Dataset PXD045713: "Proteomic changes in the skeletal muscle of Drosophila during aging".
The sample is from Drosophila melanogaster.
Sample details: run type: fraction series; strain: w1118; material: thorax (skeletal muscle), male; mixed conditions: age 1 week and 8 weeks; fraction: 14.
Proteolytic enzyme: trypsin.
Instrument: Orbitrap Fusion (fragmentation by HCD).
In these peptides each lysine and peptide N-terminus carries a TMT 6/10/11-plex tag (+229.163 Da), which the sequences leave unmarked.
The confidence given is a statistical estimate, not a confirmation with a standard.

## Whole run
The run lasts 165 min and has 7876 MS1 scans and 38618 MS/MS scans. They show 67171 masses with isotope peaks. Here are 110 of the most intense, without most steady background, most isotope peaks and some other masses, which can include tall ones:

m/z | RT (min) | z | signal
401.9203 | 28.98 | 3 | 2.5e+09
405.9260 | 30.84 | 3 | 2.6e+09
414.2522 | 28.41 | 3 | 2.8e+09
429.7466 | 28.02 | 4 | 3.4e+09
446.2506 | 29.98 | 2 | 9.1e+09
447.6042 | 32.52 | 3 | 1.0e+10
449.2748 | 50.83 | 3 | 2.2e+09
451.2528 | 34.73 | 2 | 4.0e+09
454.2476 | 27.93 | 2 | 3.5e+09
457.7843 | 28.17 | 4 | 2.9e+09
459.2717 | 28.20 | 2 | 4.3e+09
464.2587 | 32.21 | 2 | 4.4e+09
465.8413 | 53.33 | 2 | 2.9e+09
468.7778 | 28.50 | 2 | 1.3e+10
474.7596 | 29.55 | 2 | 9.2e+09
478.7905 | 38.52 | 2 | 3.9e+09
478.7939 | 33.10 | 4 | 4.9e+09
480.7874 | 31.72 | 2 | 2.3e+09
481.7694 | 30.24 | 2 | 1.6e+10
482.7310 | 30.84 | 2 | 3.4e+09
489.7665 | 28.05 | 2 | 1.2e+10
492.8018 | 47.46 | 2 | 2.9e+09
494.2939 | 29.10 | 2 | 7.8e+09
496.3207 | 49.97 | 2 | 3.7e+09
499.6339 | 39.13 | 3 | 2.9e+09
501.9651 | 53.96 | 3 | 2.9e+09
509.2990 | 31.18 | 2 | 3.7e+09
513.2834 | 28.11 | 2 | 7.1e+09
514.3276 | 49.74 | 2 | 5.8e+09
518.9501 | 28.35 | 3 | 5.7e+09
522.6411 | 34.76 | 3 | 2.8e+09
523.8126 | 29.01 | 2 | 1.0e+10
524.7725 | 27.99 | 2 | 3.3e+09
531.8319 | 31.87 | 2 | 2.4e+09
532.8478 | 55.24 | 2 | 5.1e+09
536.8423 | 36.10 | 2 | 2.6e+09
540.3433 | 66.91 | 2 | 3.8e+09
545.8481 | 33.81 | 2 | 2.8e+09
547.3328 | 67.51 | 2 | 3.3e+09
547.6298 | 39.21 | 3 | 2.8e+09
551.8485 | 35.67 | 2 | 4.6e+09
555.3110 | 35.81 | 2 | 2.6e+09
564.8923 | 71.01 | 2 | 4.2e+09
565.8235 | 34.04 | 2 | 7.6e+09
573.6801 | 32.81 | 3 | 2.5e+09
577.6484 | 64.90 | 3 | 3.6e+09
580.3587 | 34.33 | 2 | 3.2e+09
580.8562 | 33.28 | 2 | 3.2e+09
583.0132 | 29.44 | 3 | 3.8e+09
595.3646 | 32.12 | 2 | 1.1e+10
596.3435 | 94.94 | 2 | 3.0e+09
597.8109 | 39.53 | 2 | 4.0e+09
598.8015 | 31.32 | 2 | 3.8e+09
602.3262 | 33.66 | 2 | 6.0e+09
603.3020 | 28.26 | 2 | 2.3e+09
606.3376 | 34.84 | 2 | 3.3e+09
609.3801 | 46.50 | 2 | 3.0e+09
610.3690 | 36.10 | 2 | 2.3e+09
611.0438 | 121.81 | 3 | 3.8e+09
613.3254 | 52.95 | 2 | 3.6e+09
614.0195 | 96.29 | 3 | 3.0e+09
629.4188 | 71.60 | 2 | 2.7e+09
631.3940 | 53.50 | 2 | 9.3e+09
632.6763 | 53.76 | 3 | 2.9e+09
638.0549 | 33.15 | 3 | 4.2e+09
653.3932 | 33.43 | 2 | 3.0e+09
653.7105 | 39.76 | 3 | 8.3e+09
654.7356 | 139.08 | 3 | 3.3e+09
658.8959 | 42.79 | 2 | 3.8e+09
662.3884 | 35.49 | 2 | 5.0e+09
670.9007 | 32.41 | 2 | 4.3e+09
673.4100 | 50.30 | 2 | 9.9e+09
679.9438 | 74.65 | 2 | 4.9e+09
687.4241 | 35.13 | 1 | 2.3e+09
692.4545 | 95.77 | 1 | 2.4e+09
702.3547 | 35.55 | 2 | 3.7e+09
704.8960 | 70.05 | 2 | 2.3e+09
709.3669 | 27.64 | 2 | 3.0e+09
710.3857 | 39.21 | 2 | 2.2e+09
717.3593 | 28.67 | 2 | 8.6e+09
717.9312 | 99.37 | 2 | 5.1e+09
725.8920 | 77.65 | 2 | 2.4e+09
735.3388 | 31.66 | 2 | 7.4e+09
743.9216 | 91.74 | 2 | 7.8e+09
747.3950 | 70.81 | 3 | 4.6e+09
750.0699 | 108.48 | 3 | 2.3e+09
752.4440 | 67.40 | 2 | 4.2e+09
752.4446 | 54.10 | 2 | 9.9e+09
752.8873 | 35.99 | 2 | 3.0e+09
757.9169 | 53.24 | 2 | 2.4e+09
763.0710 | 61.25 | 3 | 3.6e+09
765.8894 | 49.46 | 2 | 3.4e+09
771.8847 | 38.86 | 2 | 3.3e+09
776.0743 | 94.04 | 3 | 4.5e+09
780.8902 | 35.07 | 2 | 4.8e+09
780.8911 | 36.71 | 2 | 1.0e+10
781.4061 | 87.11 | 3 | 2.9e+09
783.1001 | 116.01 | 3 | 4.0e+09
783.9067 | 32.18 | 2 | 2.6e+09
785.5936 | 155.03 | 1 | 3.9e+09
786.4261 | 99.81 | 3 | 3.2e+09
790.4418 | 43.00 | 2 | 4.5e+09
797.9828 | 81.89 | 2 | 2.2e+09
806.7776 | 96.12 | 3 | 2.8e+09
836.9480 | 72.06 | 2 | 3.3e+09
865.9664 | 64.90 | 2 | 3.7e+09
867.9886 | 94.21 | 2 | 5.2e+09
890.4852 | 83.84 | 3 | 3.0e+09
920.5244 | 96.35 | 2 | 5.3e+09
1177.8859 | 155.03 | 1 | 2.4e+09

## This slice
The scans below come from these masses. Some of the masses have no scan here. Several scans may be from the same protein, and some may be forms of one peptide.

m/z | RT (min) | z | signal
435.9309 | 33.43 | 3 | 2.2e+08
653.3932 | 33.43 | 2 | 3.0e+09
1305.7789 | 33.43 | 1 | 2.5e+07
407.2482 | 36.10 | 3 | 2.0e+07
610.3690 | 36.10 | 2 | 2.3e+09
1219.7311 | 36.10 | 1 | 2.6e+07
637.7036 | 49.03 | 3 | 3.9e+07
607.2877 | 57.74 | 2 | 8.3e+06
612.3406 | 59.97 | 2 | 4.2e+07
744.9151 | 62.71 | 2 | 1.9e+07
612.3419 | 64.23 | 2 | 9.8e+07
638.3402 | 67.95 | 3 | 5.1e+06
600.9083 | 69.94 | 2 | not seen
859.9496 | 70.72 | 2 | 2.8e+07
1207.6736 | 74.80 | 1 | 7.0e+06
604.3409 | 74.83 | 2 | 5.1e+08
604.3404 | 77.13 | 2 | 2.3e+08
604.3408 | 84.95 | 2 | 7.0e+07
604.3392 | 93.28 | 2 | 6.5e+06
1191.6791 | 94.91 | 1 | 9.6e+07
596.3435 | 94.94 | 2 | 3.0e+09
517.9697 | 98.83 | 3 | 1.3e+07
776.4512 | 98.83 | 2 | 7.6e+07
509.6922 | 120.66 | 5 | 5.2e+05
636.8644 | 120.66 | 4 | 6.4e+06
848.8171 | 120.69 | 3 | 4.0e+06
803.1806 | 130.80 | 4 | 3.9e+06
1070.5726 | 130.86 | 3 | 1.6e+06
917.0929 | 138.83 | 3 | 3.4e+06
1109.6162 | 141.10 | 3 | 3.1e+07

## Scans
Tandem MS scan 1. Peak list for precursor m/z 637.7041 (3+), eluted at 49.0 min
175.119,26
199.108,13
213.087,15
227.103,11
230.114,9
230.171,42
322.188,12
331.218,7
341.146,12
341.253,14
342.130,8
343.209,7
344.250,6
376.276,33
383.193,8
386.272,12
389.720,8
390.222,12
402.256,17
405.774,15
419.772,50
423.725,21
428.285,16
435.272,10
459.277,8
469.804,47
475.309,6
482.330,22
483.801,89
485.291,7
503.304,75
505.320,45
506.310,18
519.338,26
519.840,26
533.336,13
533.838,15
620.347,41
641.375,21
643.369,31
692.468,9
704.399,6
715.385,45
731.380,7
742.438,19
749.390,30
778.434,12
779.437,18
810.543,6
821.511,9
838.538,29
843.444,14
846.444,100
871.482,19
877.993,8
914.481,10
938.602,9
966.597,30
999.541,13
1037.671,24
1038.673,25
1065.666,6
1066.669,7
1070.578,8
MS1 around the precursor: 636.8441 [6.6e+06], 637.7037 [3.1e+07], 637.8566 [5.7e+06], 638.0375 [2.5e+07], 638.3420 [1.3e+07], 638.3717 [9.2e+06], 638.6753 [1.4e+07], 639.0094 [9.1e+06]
Interpreted peaks: 846.444 -> y_5, 483.801 -> b_6++, 419.772 -> b_5++, 505.320 -> y_2, 230.171 -> cleaved tag, 620.347 -> y_3, 376.276 -> y_1, 749.390 -> y_4, 966.597 -> b_6, 838.538 -> b_5, 1038.673 -> a_7 iso1, 1037.671 -> a_7, 482.330 -> b_2-NH3, 423.725 -> y_5++, 533.838 -> b_7++ iso1, 199.108 -> PE-CO internal, 533.336 -> b_7++, 386.272 -> b_1, 227.103 -> PE internal, 821.511 -> b_5-NH3, 938.602 -> a_6, 692.468 -> b_4-NH3, 342.130 -> PED internal, 1066.669 -> b_7 iso1, 731.380 -> y_4-H2O, 810.543 -> a_5, 1065.666 -> b_7
Peptide candidates:
1) RIPLEQVPEDEK (almost certain)

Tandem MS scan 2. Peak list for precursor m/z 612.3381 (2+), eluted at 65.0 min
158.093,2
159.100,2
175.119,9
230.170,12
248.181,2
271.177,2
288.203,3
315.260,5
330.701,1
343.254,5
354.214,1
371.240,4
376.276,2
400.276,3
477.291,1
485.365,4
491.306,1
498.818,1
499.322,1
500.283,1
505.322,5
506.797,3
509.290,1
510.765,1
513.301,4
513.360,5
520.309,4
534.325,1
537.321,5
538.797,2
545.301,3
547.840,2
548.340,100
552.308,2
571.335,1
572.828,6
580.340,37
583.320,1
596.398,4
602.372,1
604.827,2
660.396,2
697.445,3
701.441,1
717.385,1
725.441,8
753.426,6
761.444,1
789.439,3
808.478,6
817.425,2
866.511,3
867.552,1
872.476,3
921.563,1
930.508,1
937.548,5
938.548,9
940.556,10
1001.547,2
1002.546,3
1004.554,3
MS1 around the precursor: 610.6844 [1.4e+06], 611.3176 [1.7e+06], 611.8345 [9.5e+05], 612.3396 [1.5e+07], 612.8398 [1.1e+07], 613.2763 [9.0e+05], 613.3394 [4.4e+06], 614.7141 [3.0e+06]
Interpreted peaks: 580.340 -> precursor-CH4SO++, 230.170 -> cleaved tag, 175.119 -> y_1, 725.441 -> b_5-CH4SO, 513.360 -> b_3, 315.260 -> a_1, 343.254 -> b_1, 485.365 -> a_3, 371.240 -> y_3-CH4SO, 596.398 -> b_4-CH4SO, 872.476 -> b_6-CH4SO, 789.439 -> b_5, 400.276 -> b_2, 288.203 -> y_2, 817.425 -> y_7-CH4SO, 271.177 -> y_2-NH3, 158.093 -> y_1-NH3, 660.396 -> b_4, 761.444 -> a_5, 500.283 -> y_4-CH4SO
Peptide candidates:
1) LGLM[+15.9949]EM[+15.9949]IR (highly likely)

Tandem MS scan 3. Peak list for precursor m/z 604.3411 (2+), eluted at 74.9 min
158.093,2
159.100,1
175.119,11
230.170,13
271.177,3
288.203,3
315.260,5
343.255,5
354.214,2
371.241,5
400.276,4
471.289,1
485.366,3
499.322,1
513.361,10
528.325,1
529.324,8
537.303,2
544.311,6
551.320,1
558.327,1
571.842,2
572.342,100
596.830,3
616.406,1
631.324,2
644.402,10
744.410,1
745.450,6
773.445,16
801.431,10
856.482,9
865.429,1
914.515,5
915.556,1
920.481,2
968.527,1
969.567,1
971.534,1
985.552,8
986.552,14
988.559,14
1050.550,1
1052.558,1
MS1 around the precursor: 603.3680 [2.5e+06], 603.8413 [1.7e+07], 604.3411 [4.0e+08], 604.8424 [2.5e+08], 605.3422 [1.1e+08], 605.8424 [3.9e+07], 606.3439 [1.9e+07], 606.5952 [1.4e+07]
Compared with scan 2, this peptide measures about 15.99 Da lighter. Shared peaks include scan 2's b_1, b_2, b_3, y_1 and y_2. Shifted by that mass: scan 2's b_4 to 644.402, b_5 to 773.445.
Interpreted peaks: 572.342 -> precursor-CH4SO++, 773.445 -> b_5, 230.170 -> cleaved tag, 175.119 -> y_1, 801.431 -> y_7-CH4SO, 513.361 -> b_3, 644.402 -> b_4, 856.482 -> b_6-CH4SO, 745.450 -> a_5, 371.241 -> y_3-CH4SO, 343.255 -> b_1, 315.260 -> a_1, 400.276 -> b_2, 271.177 -> y_2-NH3, 288.203 -> y_2, 485.366 -> a_3, 158.093 -> y_1-NH3, 920.481 -> b_6, 631.324 -> y_5-CH4SO, 865.429 -> y_7, 616.406 -> a_4, 744.410 -> y_6-CH4SO, 969.567 -> b_7-CH4SO
Peptide candidates:
1) LGLMEM[+15.9949]IR (almost certain)

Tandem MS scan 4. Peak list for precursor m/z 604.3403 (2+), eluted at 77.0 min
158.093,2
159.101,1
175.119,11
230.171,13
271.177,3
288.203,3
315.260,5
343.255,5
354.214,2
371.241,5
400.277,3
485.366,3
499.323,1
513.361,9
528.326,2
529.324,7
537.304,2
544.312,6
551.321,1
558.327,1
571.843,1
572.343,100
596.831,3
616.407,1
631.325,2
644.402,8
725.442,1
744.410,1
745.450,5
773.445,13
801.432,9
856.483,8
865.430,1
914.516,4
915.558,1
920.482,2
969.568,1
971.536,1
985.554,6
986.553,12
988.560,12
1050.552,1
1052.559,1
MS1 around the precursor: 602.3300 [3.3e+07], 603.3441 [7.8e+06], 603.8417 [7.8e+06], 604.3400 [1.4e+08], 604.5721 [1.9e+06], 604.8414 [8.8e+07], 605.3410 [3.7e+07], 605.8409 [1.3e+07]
The same precursor as scan 3, but 2 min later. Recurring here: that scan's b_2, b_3, b_4, b_5, b_6, y_1, y_2 and y_7.
Interpreted peaks: 572.343 -> precursor-CH4SO++, 773.445 -> b_5, 230.171 -> cleaved tag, 175.119 -> y_1, 513.361 -> b_3, 801.432 -> y_7-CH4SO, 644.402 -> b_4, 856.483 -> b_6-CH4SO, 371.241 -> y_3-CH4SO, 343.255 -> b_1, 315.260 -> a_1, 745.450 -> a_5, 400.277 -> b_2, 271.177 -> y_2-NH3, 485.366 -> a_3, 288.203 -> y_2, 158.093 -> y_1-NH3, 920.482 -> b_6, 631.325 -> y_5-CH4SO, 865.430 -> y_7, 744.410 -> y_6-CH4SO, 969.568 -> b_7-CH4SO, 616.407 -> a_4
Peptide candidates:
1) LGLMEM[+15.9949]IR (almost certain)

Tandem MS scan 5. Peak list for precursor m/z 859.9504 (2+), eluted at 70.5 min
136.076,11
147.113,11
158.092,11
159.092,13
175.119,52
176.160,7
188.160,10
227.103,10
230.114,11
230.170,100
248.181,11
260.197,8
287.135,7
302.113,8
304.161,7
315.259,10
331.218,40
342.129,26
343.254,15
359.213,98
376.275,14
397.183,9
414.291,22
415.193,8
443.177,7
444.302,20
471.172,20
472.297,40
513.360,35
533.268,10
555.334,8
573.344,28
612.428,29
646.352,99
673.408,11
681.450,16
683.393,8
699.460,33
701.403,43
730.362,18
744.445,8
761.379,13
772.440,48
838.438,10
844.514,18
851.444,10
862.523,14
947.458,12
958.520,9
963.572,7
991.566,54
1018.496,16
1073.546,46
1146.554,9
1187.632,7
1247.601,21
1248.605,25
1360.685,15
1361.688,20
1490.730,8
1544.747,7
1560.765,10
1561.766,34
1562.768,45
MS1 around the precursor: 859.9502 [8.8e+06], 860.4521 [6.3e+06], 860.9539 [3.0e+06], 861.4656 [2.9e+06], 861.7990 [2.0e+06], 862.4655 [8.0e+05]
Interpreted peaks: 230.170 -> cleaved tag, 646.352 -> y_5, 359.213 -> b_1, 175.119 -> y_1, 772.440 -> b_5, 1073.546 -> b_7, 701.403 -> b_4, 472.297 -> b_2, 331.218 -> a_1, 573.344 -> b_3, 1248.605 -> y_10 iso1, 1247.601 -> y_10, 444.302 -> a_2, 1361.688 -> y_11 iso1, 1018.496 -> y_8, 1360.685 -> y_11, 761.379 -> y_6, 159.092 -> immonium W, 947.458 -> y_7, 230.114 -> TQ internal, 673.408 -> a_4, 158.092 -> y_1-NH3, 533.268 -> y_4, 958.520 -> b_6, 1146.554 -> y_9, 302.113 -> WD internal, 415.193 -> y_3-NH3, 555.334 -> b_3-H2O, 683.393 -> b_4-H2O, 744.445 -> a_5, 304.161 -> y_2, 287.135 -> y_2-NH3
Peptide candidates:
1) EITQAWDLTQER (almost certain)

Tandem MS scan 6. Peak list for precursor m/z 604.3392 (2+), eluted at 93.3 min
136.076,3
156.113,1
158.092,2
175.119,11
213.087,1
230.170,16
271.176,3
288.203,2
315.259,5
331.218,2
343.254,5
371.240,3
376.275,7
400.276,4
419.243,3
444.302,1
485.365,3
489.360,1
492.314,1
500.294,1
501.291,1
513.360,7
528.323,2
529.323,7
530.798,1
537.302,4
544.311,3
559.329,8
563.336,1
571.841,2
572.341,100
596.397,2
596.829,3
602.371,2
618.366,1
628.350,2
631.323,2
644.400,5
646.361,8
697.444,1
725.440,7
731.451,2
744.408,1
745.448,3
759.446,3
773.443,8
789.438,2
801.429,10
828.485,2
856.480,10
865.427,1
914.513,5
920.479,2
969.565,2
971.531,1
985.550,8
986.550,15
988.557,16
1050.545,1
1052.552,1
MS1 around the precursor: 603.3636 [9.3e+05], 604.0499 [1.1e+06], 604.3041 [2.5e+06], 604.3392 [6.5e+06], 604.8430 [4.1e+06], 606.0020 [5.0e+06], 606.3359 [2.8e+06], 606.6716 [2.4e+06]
The same precursor as scan 4, but 16 min later. Recurring here: that scan's b_2, b_3, b_4, b_5, b_6, y_1, y_2 and y_7.
Interpreted peaks: 572.341 -> precursor-CH4SO++, 230.170 -> cleaved tag, 175.119 -> y_1, 856.480 -> b_6-CH4SO, 801.429 -> y_7-CH4SO, 773.443 -> b_5, 513.360 -> b_3, 343.254 -> b_1, 315.259 -> a_1, 644.400 -> b_4, 400.276 -> b_2, 485.365 -> a_3, 271.176 -> y_2-NH3, 371.240 -> y_3-CH4SO, 745.448 -> a_5, 158.092 -> y_1-NH3, 920.479 -> b_6, 631.323 -> y_5-CH4SO, 288.203 -> y_2, 969.565 -> b_7-CH4SO, 865.427 -> y_7, 744.408 -> y_6-CH4SO
Peptide candidates:
1) LGLMEM[+15.9949]IR (about even)
2) LGLM[+15.9949]EMIR (about even)

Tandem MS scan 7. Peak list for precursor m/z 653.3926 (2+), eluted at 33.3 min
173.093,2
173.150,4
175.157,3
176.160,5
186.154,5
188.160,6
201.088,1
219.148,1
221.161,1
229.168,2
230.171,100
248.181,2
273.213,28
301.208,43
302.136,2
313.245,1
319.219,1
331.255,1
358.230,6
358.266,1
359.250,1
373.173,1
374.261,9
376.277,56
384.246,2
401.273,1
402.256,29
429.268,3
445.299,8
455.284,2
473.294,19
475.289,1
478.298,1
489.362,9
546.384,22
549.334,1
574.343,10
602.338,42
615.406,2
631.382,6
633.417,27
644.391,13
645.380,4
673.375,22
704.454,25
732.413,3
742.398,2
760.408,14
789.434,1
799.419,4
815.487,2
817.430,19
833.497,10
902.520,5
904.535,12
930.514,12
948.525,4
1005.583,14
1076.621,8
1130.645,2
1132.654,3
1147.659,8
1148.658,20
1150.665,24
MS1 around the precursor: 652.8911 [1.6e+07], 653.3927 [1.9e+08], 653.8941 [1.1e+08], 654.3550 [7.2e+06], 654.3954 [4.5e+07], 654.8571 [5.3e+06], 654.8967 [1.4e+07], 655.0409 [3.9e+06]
Interpreted peaks: 230.171 -> cleaved tag, 376.277 -> y_1, 301.208 -> b_1, 602.338 -> b_4, 402.256 -> b_2, 273.213 -> a_1, 633.417 -> y_4, 704.454 -> y_5, 546.384 -> y_3, 673.375 -> b_5, 817.430 -> b_7, 473.294 -> b_3, 1005.583 -> y_8, 760.408 -> b_6, 644.391 -> precursor-H2O++, 930.514 -> b_8, 904.535 -> y_7, 833.497 -> y_6, 574.343 -> a_4, 489.362 -> y_2, 374.261 -> a_2, 445.299 -> a_3, 902.520 -> a_8, 799.419 -> b_7-H2O, 645.380 -> a_5, 732.413 -> a_6, 455.284 -> b_3-H2O, 384.246 -> b_2-H2O, 173.093 -> TA internal, 742.398 -> b_6-H2O, 815.487 -> y_6-H2O, 302.136 -> TAE internal, 615.406 -> y_4-H2O, 358.266 -> y_1-H2O, 359.250 -> y_1-NH3, 201.088 -> AE internal, 789.434 -> a_7, 373.173 -> TAEA internal
Peptide candidates:
1) ATAEASGIK (almost certain)

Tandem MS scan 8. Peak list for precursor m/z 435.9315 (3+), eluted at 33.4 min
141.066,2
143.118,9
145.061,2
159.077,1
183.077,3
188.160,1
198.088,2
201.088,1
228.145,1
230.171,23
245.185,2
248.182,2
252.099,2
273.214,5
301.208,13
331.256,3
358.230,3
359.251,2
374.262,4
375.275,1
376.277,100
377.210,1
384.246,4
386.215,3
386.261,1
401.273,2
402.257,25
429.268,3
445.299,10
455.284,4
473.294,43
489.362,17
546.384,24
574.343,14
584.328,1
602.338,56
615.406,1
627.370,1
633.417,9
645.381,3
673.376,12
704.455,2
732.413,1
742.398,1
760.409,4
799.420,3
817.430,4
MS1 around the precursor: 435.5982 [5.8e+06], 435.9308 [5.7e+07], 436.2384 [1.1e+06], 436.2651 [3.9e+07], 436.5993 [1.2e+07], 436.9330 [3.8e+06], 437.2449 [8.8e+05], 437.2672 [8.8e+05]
Same neutral mass as scan 7, at another charge and at about the same time. The peaks in common include that scan's b_5, b_6, b_7, y_1, y_2, y_3, y_4 and y_5.
Interpreted peaks: 376.277 -> y_1, 602.338 -> b_4, 473.294 -> b_3, 402.257 -> b_2, 546.384 -> y_3, 230.171 -> cleaved tag, 489.362 -> y_2, 574.343 -> a_4, 301.208 -> b_1, 673.376 -> b_5, 445.299 -> a_3, 633.417 -> y_4, 273.214 -> a_1, 384.246 -> b_2-H2O, 817.430 -> b_7, 760.409 -> b_6, 455.284 -> b_3-H2O, 374.262 -> a_2, 645.381 -> a_5, 799.420 -> b_7-H2O, 183.077 -> AE-H2O internal, 359.251 -> y_1-NH3, 141.066 -> AS-H2O internal, 145.061 -> SG internal, 245.185 -> y_2++, 704.455 -> y_5, 742.398 -> b_6-H2O, 201.088 -> AE internal, 732.413 -> a_6, 159.077 -> AS internal, 615.406 -> y_4-H2O, 584.328 -> b_4-H2O
Peptide candidates:
1) ATAEASGIK (almost certain)

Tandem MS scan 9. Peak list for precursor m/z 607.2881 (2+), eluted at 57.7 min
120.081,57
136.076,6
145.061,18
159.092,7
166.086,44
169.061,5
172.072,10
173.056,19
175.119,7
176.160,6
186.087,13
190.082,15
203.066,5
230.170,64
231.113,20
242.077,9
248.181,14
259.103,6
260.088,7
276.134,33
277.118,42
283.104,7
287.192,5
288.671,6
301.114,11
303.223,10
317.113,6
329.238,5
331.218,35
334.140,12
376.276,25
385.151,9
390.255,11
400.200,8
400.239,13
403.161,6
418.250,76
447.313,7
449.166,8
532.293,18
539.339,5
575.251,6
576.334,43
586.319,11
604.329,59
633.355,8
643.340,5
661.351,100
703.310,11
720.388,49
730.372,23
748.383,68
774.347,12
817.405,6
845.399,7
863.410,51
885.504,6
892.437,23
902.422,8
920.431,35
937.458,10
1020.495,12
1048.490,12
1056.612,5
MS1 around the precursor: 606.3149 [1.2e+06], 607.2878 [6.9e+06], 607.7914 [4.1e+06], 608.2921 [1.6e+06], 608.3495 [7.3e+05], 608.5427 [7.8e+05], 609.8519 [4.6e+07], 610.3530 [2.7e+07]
Interpreted peaks: 661.351 -> b_4, 418.250 -> b_2, 748.383 -> b_5, 230.170 -> cleaved tag, 604.329 -> b_3, 120.081 -> immonium F, 863.410 -> b_6, 720.388 -> a_5, 166.086 -> y_1, 576.334 -> a_3, 277.118 -> y_2-NH3, 331.218 -> b_1, 920.431 -> b_7, 276.134 -> y_2-H2O, 892.437 -> a_7, 730.372 -> b_5-H2O, 173.056 -> DG internal, 145.061 -> GS internal, 186.087 -> GQ internal, 400.239 -> b_2-H2O, 334.140 -> y_3-NH3, 1020.495 -> a_8, 1048.490 -> b_8, 390.255 -> a_2, 586.319 -> b_3-H2O, 301.114 -> DGQ internal, 303.223 -> a_1, 242.077 -> GSD-H2O internal, 633.355 -> a_4, 449.166 -> y_4-NH3, 902.422 -> b_7-H2O, 159.092 -> immonium W, 845.399 -> b_6-H2O, 260.088 -> GSD internal, 643.340 -> b_4-H2O, 203.066 -> SD internal
Peptide candidates:
1) TSWGSDGQF (almost certain)

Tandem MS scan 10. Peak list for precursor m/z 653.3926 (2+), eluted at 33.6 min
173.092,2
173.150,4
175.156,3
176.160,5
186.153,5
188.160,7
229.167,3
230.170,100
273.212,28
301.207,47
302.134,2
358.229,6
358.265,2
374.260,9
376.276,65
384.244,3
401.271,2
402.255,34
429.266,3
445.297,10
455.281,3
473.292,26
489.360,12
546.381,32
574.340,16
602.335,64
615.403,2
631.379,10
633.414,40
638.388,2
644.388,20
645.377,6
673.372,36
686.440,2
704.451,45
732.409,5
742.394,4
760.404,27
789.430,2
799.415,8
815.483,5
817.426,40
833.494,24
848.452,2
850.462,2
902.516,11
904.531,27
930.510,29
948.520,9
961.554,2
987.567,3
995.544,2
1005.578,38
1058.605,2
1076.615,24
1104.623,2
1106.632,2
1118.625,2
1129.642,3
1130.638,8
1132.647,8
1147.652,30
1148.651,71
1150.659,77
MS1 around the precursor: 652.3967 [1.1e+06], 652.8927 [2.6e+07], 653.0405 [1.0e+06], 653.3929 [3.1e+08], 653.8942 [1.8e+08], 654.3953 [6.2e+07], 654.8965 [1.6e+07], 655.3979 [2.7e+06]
Same precursor as scan 7 and at about the same time. Recurring here: that scan's y_1, y_2, y_3, y_4, y_5, y_6, y_7 and y_8.
Interpreted peaks: 230.170 -> cleaved tag, 376.276 -> y_1, 602.335 -> b_4, 301.207 -> b_1, 704.451 -> y_5, 817.426 -> b_7, 633.414 -> y_4, 1005.578 -> y_8, 673.372 -> b_5, 402.255 -> b_2, 546.381 -> y_3, 930.510 -> b_8, 273.212 -> a_1, 760.404 -> b_6, 904.531 -> y_7, 473.292 -> b_3, 833.494 -> y_6, 644.388 -> precursor-H2O++, 574.340 -> a_4, 489.360 -> y_2, 902.516 -> a_8, 445.297 -> a_3, 374.260 -> a_2, 799.415 -> b_7-H2O, 645.377 -> a_5, 732.409 -> a_6, 815.483 -> y_6-H2O, 742.394 -> b_6-H2O, 455.281 -> b_3-H2O, 987.567 -> y_8-H2O, 384.244 -> b_2-H2O, 615.403 -> y_4-H2O, 173.092 -> TA internal, 302.134 -> TAE internal, 686.440 -> y_5-H2O, 358.265 -> y_1-H2O, 789.430 -> a_7
Peptide candidates:
1) ATAEASGIK (almost certain)

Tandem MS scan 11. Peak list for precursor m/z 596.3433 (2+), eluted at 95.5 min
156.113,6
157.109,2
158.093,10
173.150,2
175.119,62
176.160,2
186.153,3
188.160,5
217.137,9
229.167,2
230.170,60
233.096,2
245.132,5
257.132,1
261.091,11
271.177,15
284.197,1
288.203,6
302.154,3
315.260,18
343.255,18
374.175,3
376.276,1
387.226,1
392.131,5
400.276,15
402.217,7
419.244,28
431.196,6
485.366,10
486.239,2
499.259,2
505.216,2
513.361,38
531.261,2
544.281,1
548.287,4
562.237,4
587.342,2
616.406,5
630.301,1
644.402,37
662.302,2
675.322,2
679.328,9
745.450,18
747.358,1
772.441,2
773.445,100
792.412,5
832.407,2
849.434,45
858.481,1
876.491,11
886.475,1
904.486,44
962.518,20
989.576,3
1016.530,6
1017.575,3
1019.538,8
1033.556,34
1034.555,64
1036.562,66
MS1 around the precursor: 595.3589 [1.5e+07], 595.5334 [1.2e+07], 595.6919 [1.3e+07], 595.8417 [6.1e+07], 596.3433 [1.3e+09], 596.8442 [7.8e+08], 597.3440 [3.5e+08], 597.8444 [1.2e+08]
Compared with scan 4, the neutral mass is about 15.99 Da lighter. The peaks in common include scan 4's b_1, b_2, b_3, b_4, b_5, y_1 and y_2. Moved by the same mass: scan 4's b_6 to 904.486, y_7 to 849.434.
Interpreted peaks: 773.445 -> b_5, 175.119 -> y_1, 230.170 -> cleaved tag, 849.434 -> y_7, 904.486 -> b_6, 513.361 -> b_3, 644.402 -> b_4, 419.244 -> y_3, 315.260 -> a_1, 343.255 -> b_1, 745.450 -> a_5, 271.177 -> y_2-NH3, 400.276 -> b_2, 876.491 -> a_6, 261.091 -> ME internal, 485.366 -> a_3, 158.093 -> y_1-NH3, 217.137 -> LM-CO internal, 679.328 -> y_5, 402.217 -> y_3-NH3, 288.203 -> y_2, 431.196 -> GLME internal, 792.412 -> y_6, 616.406 -> a_4, 245.132 -> LM internal, 392.131 -> MEM internal, 548.287 -> y_4, 1017.575 -> b_7, 302.154 -> GLM internal, 989.576 -> a_7, 374.175 -> LME internal, 832.407 -> y_7-NH3, 587.342 -> precursor-H2O++, 531.261 -> y_4-NH3, 662.302 -> y_5-NH3, 233.096 -> ME-CO internal, 505.216 -> LMEM internal, 157.109 -> y_1-H2O, 886.475 -> b_6-H2O
Peptide candidates:
1) LGLMEMIR (almost certain)

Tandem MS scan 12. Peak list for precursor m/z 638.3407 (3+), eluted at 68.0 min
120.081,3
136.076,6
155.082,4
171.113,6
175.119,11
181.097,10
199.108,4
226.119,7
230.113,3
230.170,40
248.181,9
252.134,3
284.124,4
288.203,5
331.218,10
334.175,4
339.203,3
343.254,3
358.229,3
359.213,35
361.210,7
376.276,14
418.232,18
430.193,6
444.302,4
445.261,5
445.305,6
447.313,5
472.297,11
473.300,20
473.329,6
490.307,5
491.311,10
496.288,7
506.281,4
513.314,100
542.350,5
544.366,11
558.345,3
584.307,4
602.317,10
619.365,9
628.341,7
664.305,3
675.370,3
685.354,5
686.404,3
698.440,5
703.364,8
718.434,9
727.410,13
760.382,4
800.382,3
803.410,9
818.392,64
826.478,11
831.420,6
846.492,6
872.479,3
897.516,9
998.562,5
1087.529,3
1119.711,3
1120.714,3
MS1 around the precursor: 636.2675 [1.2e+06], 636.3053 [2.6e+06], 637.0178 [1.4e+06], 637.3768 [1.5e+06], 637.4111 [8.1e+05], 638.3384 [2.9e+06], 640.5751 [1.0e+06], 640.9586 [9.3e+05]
Interpreted peaks: 513.314 -> y_4, 818.392 -> b_6, 230.170 -> cleaved tag, 418.232 -> b_2, 727.410 -> y_6, 175.119 -> y_1, 826.478 -> y_7, 602.317 -> b_4, 181.097 -> PT-H2O internal, 897.516 -> y_8, 703.364 -> b_5, 361.210 -> b_1, 226.119 -> PQ internal, 496.288 -> y_4-NH3, 628.341 -> y_5, 171.113 -> AV internal, 685.354 -> b_5-H2O, 998.562 -> y_9, 288.203 -> y_2, 155.082 -> GP internal, 199.108 -> PT internal, 584.307 -> b_4-H2O, 1087.529 -> b_9, 675.370 -> a_5, 800.382 -> b_6-H2O, 339.203 -> PQL internal
Peptide candidates:
1) MGPSTDPTAVVDPQLR (almost certain)

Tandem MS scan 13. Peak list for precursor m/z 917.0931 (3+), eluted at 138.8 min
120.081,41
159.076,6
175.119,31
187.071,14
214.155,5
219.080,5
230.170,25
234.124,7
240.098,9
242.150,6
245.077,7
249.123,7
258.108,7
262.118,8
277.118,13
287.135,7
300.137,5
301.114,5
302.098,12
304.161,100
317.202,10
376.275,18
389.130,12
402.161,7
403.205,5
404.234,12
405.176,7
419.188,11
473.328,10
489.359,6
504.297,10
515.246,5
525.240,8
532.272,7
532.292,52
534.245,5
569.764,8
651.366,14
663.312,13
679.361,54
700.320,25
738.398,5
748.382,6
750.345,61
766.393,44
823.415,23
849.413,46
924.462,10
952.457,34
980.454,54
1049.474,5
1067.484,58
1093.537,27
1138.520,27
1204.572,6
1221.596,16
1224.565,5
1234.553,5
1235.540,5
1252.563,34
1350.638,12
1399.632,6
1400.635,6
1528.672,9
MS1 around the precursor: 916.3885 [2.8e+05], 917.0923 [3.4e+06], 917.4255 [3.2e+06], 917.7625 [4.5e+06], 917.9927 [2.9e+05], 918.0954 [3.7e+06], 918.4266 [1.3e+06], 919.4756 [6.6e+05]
Interpreted peaks: 304.161 -> y_2, 750.345 -> y_6, 1067.484 -> b_8, 679.361 -> b_4, 980.454 -> y_8, 532.292 -> b_3, 849.413 -> y_7, 766.393 -> b_5, 120.081 -> immonium F, 952.457 -> b_7, 1252.563 -> b_10, 175.119 -> y_1, 1138.520 -> b_9, 1093.537 -> y_9, 230.170 -> cleaved tag, 823.415 -> b_6, 1221.596 -> y_10, 651.366 -> a_4, 187.071 -> GE internal, 277.118 -> FE internal, 663.312 -> y_5, 389.130 -> SGED internal, 404.234 -> b_2, 302.098 -> GED internal, 1350.638 -> y_11, 419.188 -> y_3, 924.462 -> a_7, 317.202 -> b_1, 504.297 -> a_3, 240.098 -> EQ-H2O internal, 1528.672 -> b_12, 262.118 -> NF internal, 234.124 -> NF-CO internal, 258.108 -> EQ internal, 245.077 -> ED internal, 287.135 -> y_2-NH3, 405.176 -> FEQ internal, 249.123 -> FE-CO internal, 532.272 -> y_4, 402.161 -> y_3-NH3, 1400.635 -> b_11 iso1, 159.076 -> GE-CO internal, 1399.632 -> b_11, 1204.572 -> y_10-NH3, 748.382 -> b_5-H2O, 242.150 -> QL internal, 214.155 -> QL-CO internal, 1235.540 -> b_10-NH3, 738.398 -> a_5, 301.114 -> DAN internal, 219.080 -> SM internal, 1049.474 -> b_8-H2O, 1224.565 -> a_10, 515.246 -> y_4-NH3, 1234.553 -> b_10-H2O
Peptide candidates:
1) SSQFSGEDANFEQLMVSMLDER (almost certain)

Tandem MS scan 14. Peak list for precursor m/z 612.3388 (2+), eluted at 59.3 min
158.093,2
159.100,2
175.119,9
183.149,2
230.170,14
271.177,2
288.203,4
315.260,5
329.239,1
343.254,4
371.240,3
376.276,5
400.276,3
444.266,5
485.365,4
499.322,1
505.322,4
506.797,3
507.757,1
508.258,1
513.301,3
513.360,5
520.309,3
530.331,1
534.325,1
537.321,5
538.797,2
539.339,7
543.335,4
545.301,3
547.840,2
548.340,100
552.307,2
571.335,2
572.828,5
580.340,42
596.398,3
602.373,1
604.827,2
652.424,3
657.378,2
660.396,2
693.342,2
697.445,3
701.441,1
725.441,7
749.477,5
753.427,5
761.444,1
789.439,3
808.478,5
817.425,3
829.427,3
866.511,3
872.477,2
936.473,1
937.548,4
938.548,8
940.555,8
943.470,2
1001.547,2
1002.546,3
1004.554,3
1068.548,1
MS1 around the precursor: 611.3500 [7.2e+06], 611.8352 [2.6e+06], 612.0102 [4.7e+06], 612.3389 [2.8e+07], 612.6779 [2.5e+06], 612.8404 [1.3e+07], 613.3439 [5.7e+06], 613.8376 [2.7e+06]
The same precursor as scan 2, but 6 min earlier. The peaks in common include that scan's b_1, b_2, b_3, b_4, b_5, y_1 and y_2.
Interpreted peaks: 580.340 -> precursor-CH4SO++, 230.170 -> cleaved tag, 175.119 -> y_1, 725.441 -> b_5-CH4SO, 513.360 -> b_3, 315.260 -> a_1, 288.203 -> y_2, 343.254 -> b_1, 485.365 -> a_3, 371.240 -> y_3-CH4SO, 596.398 -> b_4-CH4SO, 817.425 -> y_7-CH4SO, 789.439 -> b_5, 400.276 -> b_2, 271.177 -> y_2-NH3, 872.477 -> b_6-CH4SO, 158.093 -> y_1-NH3, 660.396 -> b_4, 936.473 -> b_6, 761.444 -> a_5
Peptide candidates:
1) LGLM[+15.9949]EM[+15.9949]IR (highly likely)

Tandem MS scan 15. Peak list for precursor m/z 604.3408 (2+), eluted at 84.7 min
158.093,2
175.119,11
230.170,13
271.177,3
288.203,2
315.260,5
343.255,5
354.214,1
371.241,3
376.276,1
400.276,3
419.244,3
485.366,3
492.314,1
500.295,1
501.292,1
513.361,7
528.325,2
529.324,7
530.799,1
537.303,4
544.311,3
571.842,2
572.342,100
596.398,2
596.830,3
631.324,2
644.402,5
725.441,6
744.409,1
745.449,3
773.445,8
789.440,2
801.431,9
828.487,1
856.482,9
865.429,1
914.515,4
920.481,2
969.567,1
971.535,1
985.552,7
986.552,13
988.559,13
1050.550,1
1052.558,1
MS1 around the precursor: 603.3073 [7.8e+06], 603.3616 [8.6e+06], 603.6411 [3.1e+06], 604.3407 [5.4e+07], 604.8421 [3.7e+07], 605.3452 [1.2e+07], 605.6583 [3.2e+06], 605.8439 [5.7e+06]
The same precursor as scan 3, but 10 min later. A modification may sit on another residue here, which would move the fragments between the two sites. Recurring here: that scan's b_1, b_2, b_3, b_6, y_1, y_2 and y_7.
Interpreted peaks: 572.342 -> precursor-CH4SO++, 230.170 -> cleaved tag, 175.119 -> y_1, 801.431 -> y_7-CH4SO, 856.482 -> b_6-CH4SO, 513.361 -> b_3, 725.441 -> b_5-CH4SO, 315.260 -> a_1, 343.255 -> b_1, 400.276 -> b_2, 485.366 -> a_3, 271.177 -> y_2-NH3, 419.244 -> y_3, 158.093 -> y_1-NH3, 789.440 -> b_5, 920.481 -> b_6, 631.324 -> y_5-CH4SO, 288.203 -> y_2, 596.398 -> b_4-CH4SO, 969.567 -> b_7-CH4SO, 865.429 -> y_7, 744.409 -> y_6-CH4SO
Peptide candidates:
1) LGLM[+15.9949]EMIR (about even)
2) LGLMEM[+15.9949]IR (about even)

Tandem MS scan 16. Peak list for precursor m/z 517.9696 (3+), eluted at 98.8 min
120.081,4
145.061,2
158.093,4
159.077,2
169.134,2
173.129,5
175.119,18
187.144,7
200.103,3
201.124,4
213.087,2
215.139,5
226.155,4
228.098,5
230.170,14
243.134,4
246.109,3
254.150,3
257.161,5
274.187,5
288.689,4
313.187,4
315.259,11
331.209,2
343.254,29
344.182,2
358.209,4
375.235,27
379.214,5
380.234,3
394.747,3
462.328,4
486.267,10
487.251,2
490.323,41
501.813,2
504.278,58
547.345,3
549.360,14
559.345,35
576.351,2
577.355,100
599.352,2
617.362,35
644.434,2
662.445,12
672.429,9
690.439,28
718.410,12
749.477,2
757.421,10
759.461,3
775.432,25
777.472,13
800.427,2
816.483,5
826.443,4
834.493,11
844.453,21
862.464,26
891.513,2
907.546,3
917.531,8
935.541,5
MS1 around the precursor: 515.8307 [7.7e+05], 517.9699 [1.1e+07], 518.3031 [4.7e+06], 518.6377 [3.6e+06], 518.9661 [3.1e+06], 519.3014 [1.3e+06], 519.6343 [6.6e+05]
Interpreted peaks: 577.355 -> b_3, 504.278 -> y_4, 490.323 -> b_2, 559.345 -> b_3-H2O, 617.362 -> y_5, 343.254 -> b_1, 690.439 -> b_4, 375.235 -> y_3, 862.464 -> y_8, 775.432 -> y_7, 844.453 -> y_8-H2O, 175.119 -> y_1, 549.360 -> a_3, 230.170 -> cleaved tag, 777.472 -> b_5, 718.410 -> y_6, 662.445 -> a_4, 834.493 -> b_6, 315.259 -> a_1, 757.421 -> y_7-H2O, 486.267 -> y_4-H2O, 672.429 -> b_4-H2O, 917.531 -> b_7-H2O, 187.144 -> TL-CO internal, 173.129 -> SL-CO internal, 935.541 -> b_7, 257.161 -> y_2-NH3, 274.187 -> y_2, 379.214 -> y_7-H2O++, 215.139 -> TL internal, 816.483 -> b_6-H2O, 228.098 -> SGT-H2O internal, 462.328 -> a_2, 201.124 -> SL internal, 120.081 -> immonium F, 358.209 -> y_3-NH3, 158.093 -> y_1-NH3, 243.134 -> LE internal, 246.109 -> SGT internal, 759.461 -> b_5-H2O, 907.546 -> a_7, 749.477 -> a_5, 487.251 -> y_4-NH3, 344.182 -> TLE internal, 159.077 -> GT internal, 145.061 -> SG internal, 599.352 -> y_5-H2O
Peptide candidates:
1) IFSLSGTLETVR (almost certain)

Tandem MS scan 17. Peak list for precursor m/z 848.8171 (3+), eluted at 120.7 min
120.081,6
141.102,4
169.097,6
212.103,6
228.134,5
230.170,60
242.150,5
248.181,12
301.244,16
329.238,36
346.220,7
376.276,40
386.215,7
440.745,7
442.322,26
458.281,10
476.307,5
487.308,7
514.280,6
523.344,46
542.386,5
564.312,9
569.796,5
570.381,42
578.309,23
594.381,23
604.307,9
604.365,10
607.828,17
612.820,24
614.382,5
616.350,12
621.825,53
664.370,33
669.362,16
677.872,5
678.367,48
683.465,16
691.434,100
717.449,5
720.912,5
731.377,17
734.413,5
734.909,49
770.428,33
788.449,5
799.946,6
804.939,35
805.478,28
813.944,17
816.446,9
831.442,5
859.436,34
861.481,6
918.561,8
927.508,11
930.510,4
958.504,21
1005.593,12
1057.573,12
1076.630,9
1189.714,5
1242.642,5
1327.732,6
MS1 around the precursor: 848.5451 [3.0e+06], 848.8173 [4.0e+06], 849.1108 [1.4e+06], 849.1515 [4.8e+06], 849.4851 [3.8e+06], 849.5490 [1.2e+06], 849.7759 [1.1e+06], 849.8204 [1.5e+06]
Interpreted peaks: 691.434 -> y_4, 230.170 -> cleaved tag, 621.825 -> b_8++, 734.909 -> b_10++, 678.367 -> b_9++, 523.344 -> y_2, 376.276 -> y_1, 804.939 -> b_12-H2O++, 770.428 -> b_11++, 805.478 -> y_5, 612.820 -> b_8-H2O++, 594.381 -> y_3, 578.309 -> b_7++, 813.944 -> b_12++, 669.362 -> b_9-H2O++, 1005.593 -> y_7, 927.508 -> b_14++, 458.281 -> b_2, 1076.630 -> y_8, 918.561 -> y_6, 346.220 -> y_4++, 440.745 -> b_5++, 212.103 -> NP internal, 514.280 -> b_6++, 169.097 -> PA internal, 120.081 -> immonium F, 861.481 -> b_13-H2O++, 569.796 -> b_7-NH3++, 1189.714 -> y_9, 788.449 -> y_5-NH3, 228.134 -> LN internal, 734.413 -> b_4-NH3, 1242.642 -> b_8, 614.382 -> b_3, 141.102 -> PA-CO internal
Peptide candidates:
1) IDRHEFQSILASLNPAFK (almost certain)

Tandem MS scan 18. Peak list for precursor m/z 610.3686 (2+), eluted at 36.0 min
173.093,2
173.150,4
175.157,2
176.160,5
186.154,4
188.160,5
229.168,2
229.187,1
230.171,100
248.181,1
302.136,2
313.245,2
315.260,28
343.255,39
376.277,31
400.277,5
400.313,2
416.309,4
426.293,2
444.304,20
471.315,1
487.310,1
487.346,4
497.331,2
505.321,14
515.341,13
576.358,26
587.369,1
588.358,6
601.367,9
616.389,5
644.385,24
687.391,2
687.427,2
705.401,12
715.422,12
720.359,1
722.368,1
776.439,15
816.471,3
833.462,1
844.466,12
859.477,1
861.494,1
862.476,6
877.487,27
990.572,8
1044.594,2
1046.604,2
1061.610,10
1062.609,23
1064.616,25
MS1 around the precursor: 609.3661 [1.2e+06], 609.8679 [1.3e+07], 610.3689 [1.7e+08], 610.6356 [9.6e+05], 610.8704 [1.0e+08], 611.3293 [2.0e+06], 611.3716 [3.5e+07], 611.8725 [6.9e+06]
Interpreted peaks: 230.171 -> cleaved tag, 343.255 -> b_1, 376.277 -> y_1, 315.260 -> a_1, 877.487 -> y_6, 576.358 -> y_3, 644.385 -> b_4, 444.304 -> b_2, 776.439 -> y_5, 505.321 -> y_2, 515.341 -> b_3, 705.401 -> y_4, 844.466 -> b_6, 715.422 -> b_5, 601.367 -> precursor-H2O++, 616.389 -> a_4, 416.309 -> a_2, 487.346 -> a_3, 816.471 -> a_6, 497.331 -> b_3-H2O, 687.391 -> y_4-H2O, 426.293 -> b_2-H2O, 687.427 -> a_5, 173.093 -> TA internal, 302.136 -> TAE internal, 859.477 -> y_6-H2O, 487.310 -> y_2-H2O
Peptide candidates:
1) LTAEAEK (almost certain)

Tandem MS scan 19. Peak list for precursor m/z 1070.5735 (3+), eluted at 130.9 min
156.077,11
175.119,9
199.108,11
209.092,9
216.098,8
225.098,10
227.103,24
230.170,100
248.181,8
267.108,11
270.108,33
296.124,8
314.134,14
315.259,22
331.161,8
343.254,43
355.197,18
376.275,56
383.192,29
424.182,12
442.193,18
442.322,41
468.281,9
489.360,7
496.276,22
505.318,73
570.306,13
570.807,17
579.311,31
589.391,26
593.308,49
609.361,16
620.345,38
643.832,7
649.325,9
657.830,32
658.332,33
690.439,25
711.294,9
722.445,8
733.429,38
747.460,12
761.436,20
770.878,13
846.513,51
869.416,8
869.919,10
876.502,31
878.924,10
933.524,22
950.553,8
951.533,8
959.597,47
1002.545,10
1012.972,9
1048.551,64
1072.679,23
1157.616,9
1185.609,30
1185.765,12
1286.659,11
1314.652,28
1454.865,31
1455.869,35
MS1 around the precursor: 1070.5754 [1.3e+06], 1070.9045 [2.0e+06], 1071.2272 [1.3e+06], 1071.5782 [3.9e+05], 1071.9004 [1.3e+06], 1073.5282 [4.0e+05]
Interpreted peaks: 230.170 -> cleaved tag, 505.318 -> y_2, 1048.551 -> b_8, 376.275 -> y_1, 846.513 -> y_5, 593.308 -> b_9++, 959.597 -> y_6, 343.254 -> b_1, 442.322 -> b_2, 620.345 -> y_3, 733.429 -> y_4, 1455.869 -> y_11 iso1, 658.332 -> b_10++ iso1, 270.108 -> PGD internal, 657.830 -> b_10++, 1454.865 -> y_11, 876.502 -> b_6, 1185.609 -> b_9, 383.192 -> PGDI internal, 1314.652 -> b_10, 589.391 -> b_3, 690.439 -> b_4, 227.103 -> EP internal, 1072.679 -> y_7, 315.259 -> a_1, 496.276 -> PGDII internal, 933.524 -> b_7, 442.193 -> PESQ internal, 609.361 -> PGDIII internal, 314.134 -> PES internal, 770.878 -> b_12++, 1185.765 -> y_8, 747.460 -> b_5, 267.108 -> HE internal, 1286.659 -> a_10, 199.108 -> EP-CO internal, 869.919 -> b_14-H2O++ iso1, 1157.616 -> a_9, 1012.972 -> b_17++, 209.092 -> EP-H2O internal, 869.416 -> b_14-H2O++, 296.124 -> PES-H2O internal, 216.098 -> SQ internal
Peptide candidates:
1) IVFTGEGDHEPESQPGDIIILLDEK (almost certain)

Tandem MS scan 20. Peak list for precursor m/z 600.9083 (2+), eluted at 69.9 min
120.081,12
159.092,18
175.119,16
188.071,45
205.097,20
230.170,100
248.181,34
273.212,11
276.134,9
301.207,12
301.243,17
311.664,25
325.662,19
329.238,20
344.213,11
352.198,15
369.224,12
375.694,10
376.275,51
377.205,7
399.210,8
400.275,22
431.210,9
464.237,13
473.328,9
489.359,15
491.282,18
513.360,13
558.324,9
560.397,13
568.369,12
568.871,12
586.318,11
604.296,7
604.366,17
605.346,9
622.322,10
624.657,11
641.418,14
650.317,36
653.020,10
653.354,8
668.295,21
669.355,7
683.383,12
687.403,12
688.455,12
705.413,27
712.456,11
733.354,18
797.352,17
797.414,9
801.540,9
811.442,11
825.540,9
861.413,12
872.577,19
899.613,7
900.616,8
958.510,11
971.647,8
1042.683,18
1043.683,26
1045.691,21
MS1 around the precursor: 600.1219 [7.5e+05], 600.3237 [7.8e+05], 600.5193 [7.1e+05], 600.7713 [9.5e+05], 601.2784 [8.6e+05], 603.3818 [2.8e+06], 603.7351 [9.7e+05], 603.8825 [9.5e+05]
Interpreted peaks: 230.170 -> cleaved tag, 376.275 -> y_1, 400.275 -> b_2, 329.238 -> b_1, 872.577 -> y_6, 301.243 -> a_1, 489.359 -> y_2, 641.418 -> b_4, 560.397 -> y_3, 513.360 -> b_3, 688.455 -> y_4, 712.456 -> b_5, 825.540 -> b_6, 801.540 -> y_5
Peptide candidates:
1) VALQALK (almost certain)

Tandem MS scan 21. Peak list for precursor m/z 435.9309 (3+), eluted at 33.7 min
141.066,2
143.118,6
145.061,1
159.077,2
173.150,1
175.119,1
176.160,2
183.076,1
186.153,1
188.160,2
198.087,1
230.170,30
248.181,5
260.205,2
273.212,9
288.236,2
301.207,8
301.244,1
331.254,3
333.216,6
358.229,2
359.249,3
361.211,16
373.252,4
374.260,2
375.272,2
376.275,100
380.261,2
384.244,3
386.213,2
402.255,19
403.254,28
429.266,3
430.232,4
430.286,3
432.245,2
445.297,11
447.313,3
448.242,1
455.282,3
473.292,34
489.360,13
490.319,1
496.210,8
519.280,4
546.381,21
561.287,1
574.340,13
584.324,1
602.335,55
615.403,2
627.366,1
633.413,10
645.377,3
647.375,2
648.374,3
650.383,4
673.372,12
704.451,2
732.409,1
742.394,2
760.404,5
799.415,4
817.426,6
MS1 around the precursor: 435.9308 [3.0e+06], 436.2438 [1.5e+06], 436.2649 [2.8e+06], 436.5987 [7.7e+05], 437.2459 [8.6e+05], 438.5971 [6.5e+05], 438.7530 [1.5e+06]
The same neutral mass as scan 7, at another charge and at about the same time. The peaks in common include scan 7's b_5, b_6, b_7, y_1, y_2, y_3, y_4 and y_5.
Interpreted peaks: 376.275 -> y_1, 602.335 -> b_4, 473.292 -> b_3, 230.170 -> cleaved tag, 546.381 -> y_3, 402.255 -> b_2, 489.360 -> y_2, 574.340 -> a_4, 673.372 -> b_5, 445.297 -> a_3, 633.413 -> y_4, 273.212 -> a_1, 301.207 -> b_1, 817.426 -> b_7, 760.404 -> b_6, 799.415 -> b_7-H2O, 384.244 -> b_2-H2O, 645.377 -> a_5, 359.249 -> y_1-NH3, 455.282 -> b_3-H2O, 374.260 -> a_2, 704.451 -> y_5, 742.394 -> b_6-H2O, 159.077 -> AS internal, 615.403 -> y_4-H2O, 141.066 -> AS-H2O internal, 732.409 -> a_6, 584.324 -> b_4-H2O, 145.061 -> SG internal
Peptide candidates:
1) ATAEASGIK (almost certain)

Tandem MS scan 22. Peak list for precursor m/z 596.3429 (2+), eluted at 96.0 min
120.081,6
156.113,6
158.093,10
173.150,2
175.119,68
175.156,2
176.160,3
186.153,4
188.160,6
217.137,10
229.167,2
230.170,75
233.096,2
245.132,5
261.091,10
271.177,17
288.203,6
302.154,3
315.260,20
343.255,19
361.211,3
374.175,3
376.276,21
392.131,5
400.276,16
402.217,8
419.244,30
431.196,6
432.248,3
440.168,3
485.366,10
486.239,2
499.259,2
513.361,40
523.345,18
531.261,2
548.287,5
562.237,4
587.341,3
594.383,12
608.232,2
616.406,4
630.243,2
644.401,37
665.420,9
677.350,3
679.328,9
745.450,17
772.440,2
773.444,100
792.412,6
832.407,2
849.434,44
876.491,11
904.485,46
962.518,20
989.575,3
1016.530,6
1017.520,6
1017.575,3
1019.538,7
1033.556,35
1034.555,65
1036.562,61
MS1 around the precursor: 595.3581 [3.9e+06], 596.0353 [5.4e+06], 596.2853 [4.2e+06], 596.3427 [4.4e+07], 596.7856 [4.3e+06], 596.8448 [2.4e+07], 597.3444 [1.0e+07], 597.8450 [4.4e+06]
The same precursor as scan 11. Recurring here: scan 11's b_7, y_1, y_2, y_3, y_4, y_5, y_6 and y_7.
Interpreted peaks: 773.444 -> b_5, 230.170 -> cleaved tag, 175.119 -> y_1, 904.485 -> b_6, 849.434 -> y_7, 513.361 -> b_3, 644.401 -> b_4, 419.244 -> y_3, 315.260 -> a_1, 343.255 -> b_1, 745.450 -> a_5, 271.177 -> y_2-NH3, 400.276 -> b_2, 876.491 -> a_6, 261.091 -> ME internal, 158.093 -> y_1-NH3, 217.137 -> LM-CO internal, 485.366 -> a_3, 679.328 -> y_5, 402.217 -> y_3-NH3, 288.203 -> y_2, 792.412 -> y_6, 431.196 -> GLME internal, 392.131 -> MEM internal, 245.132 -> LM internal, 548.287 -> y_4, 616.406 -> a_4, 587.341 -> precursor-H2O++, 302.154 -> GLM internal, 374.175 -> LME internal, 1017.575 -> b_7, 989.575 -> a_7, 531.261 -> y_4-NH3, 832.407 -> y_7-NH3, 233.096 -> ME-CO internal
Peptide candidates:
1) LGLMEMIR (almost certain)

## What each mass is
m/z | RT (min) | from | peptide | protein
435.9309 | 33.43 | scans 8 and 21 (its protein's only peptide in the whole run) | ATAEASGIK | EbpIII (rests on one peptide)
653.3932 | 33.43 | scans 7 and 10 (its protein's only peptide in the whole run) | ATAEASGIK | EbpIII (rests on one peptide)
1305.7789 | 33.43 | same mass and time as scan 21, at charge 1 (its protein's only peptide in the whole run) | ATAEASGIK | EbpIII (rests on one peptide)
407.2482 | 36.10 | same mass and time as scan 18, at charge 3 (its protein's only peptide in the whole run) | LTAEAEK | CG45076 (rests on one peptide)
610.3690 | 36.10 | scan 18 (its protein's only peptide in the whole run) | LTAEAEK | CG45076 (rests on one peptide)
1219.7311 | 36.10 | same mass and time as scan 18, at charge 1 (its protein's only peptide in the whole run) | LTAEAEK | CG45076 (rests on one peptide)
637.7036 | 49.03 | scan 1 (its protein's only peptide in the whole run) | RIPLEQVPEDEK | Agpat3 (rests on one peptide)
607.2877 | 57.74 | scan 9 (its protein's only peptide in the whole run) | TSWGSDGQF | sta (rests on one peptide)
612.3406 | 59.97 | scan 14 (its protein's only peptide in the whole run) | LGLM[+15.9949]EM[+15.9949]IR | Gpdh1 (rests on one peptide)
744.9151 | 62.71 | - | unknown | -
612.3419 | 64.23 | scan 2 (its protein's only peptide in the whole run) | LGLM[+15.9949]EM[+15.9949]IR | Gpdh1 (rests on one peptide)
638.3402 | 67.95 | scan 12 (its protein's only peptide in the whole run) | MGPSTDPTAVVDPQLR | GH11762p (Q9VY05) (rests on one peptide)
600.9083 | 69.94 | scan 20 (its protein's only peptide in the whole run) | VALQALK | shrb (rests on one peptide)
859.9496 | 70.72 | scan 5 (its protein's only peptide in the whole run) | EITQAWDLTQER | Tsp74F (rests on one peptide)
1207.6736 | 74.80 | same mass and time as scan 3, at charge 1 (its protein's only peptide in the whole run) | LGLMEM[+15.9949]IR | Gpdh1 (rests on one peptide)
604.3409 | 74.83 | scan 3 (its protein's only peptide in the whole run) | LGLMEM[+15.9949]IR | Gpdh1 (rests on one peptide)
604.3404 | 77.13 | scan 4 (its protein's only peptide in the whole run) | LGLMEM[+15.9949]IR | Gpdh1 (rests on one peptide)
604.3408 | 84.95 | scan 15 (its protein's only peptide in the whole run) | LGLM[+15.9949]EMIR (site uncertain) | Gpdh1 (rests on one peptide)
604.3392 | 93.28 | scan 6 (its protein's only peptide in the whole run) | LGLMEM[+15.9949]IR (site uncertain) | Gpdh1 (rests on one peptide)
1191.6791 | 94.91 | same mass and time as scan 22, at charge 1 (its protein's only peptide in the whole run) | LGLMEMIR | Gpdh1 (rests on one peptide)
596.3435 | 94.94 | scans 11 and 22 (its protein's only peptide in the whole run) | LGLMEMIR | Gpdh1 (rests on one peptide)
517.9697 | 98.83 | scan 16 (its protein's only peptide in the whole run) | IFSLSGTLETVR | POLDIP2 (rests on one peptide)
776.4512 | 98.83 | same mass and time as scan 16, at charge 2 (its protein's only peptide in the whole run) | IFSLSGTLETVR | POLDIP2 (rests on one peptide)
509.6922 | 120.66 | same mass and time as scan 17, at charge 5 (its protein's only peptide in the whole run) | IDRHEFQSILASLNPAFK | Sirt4 (rests on one peptide)
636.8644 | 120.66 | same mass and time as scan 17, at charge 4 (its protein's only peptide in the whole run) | IDRHEFQSILASLNPAFK | Sirt4 (rests on one peptide)
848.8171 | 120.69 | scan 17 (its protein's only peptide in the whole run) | IDRHEFQSILASLNPAFK | Sirt4 (rests on one peptide)
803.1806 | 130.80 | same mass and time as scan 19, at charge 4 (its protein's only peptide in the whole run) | IVFTGEGDHEPESQPGDIIILLDEK | Droj2 (rests on one peptide)
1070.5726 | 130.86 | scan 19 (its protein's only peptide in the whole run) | IVFTGEGDHEPESQPGDIIILLDEK | Droj2 (rests on one peptide)
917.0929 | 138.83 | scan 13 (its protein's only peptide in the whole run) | SSQFSGEDANFEQLMVSMLDER | Liprin-alpha (rests on one peptide)
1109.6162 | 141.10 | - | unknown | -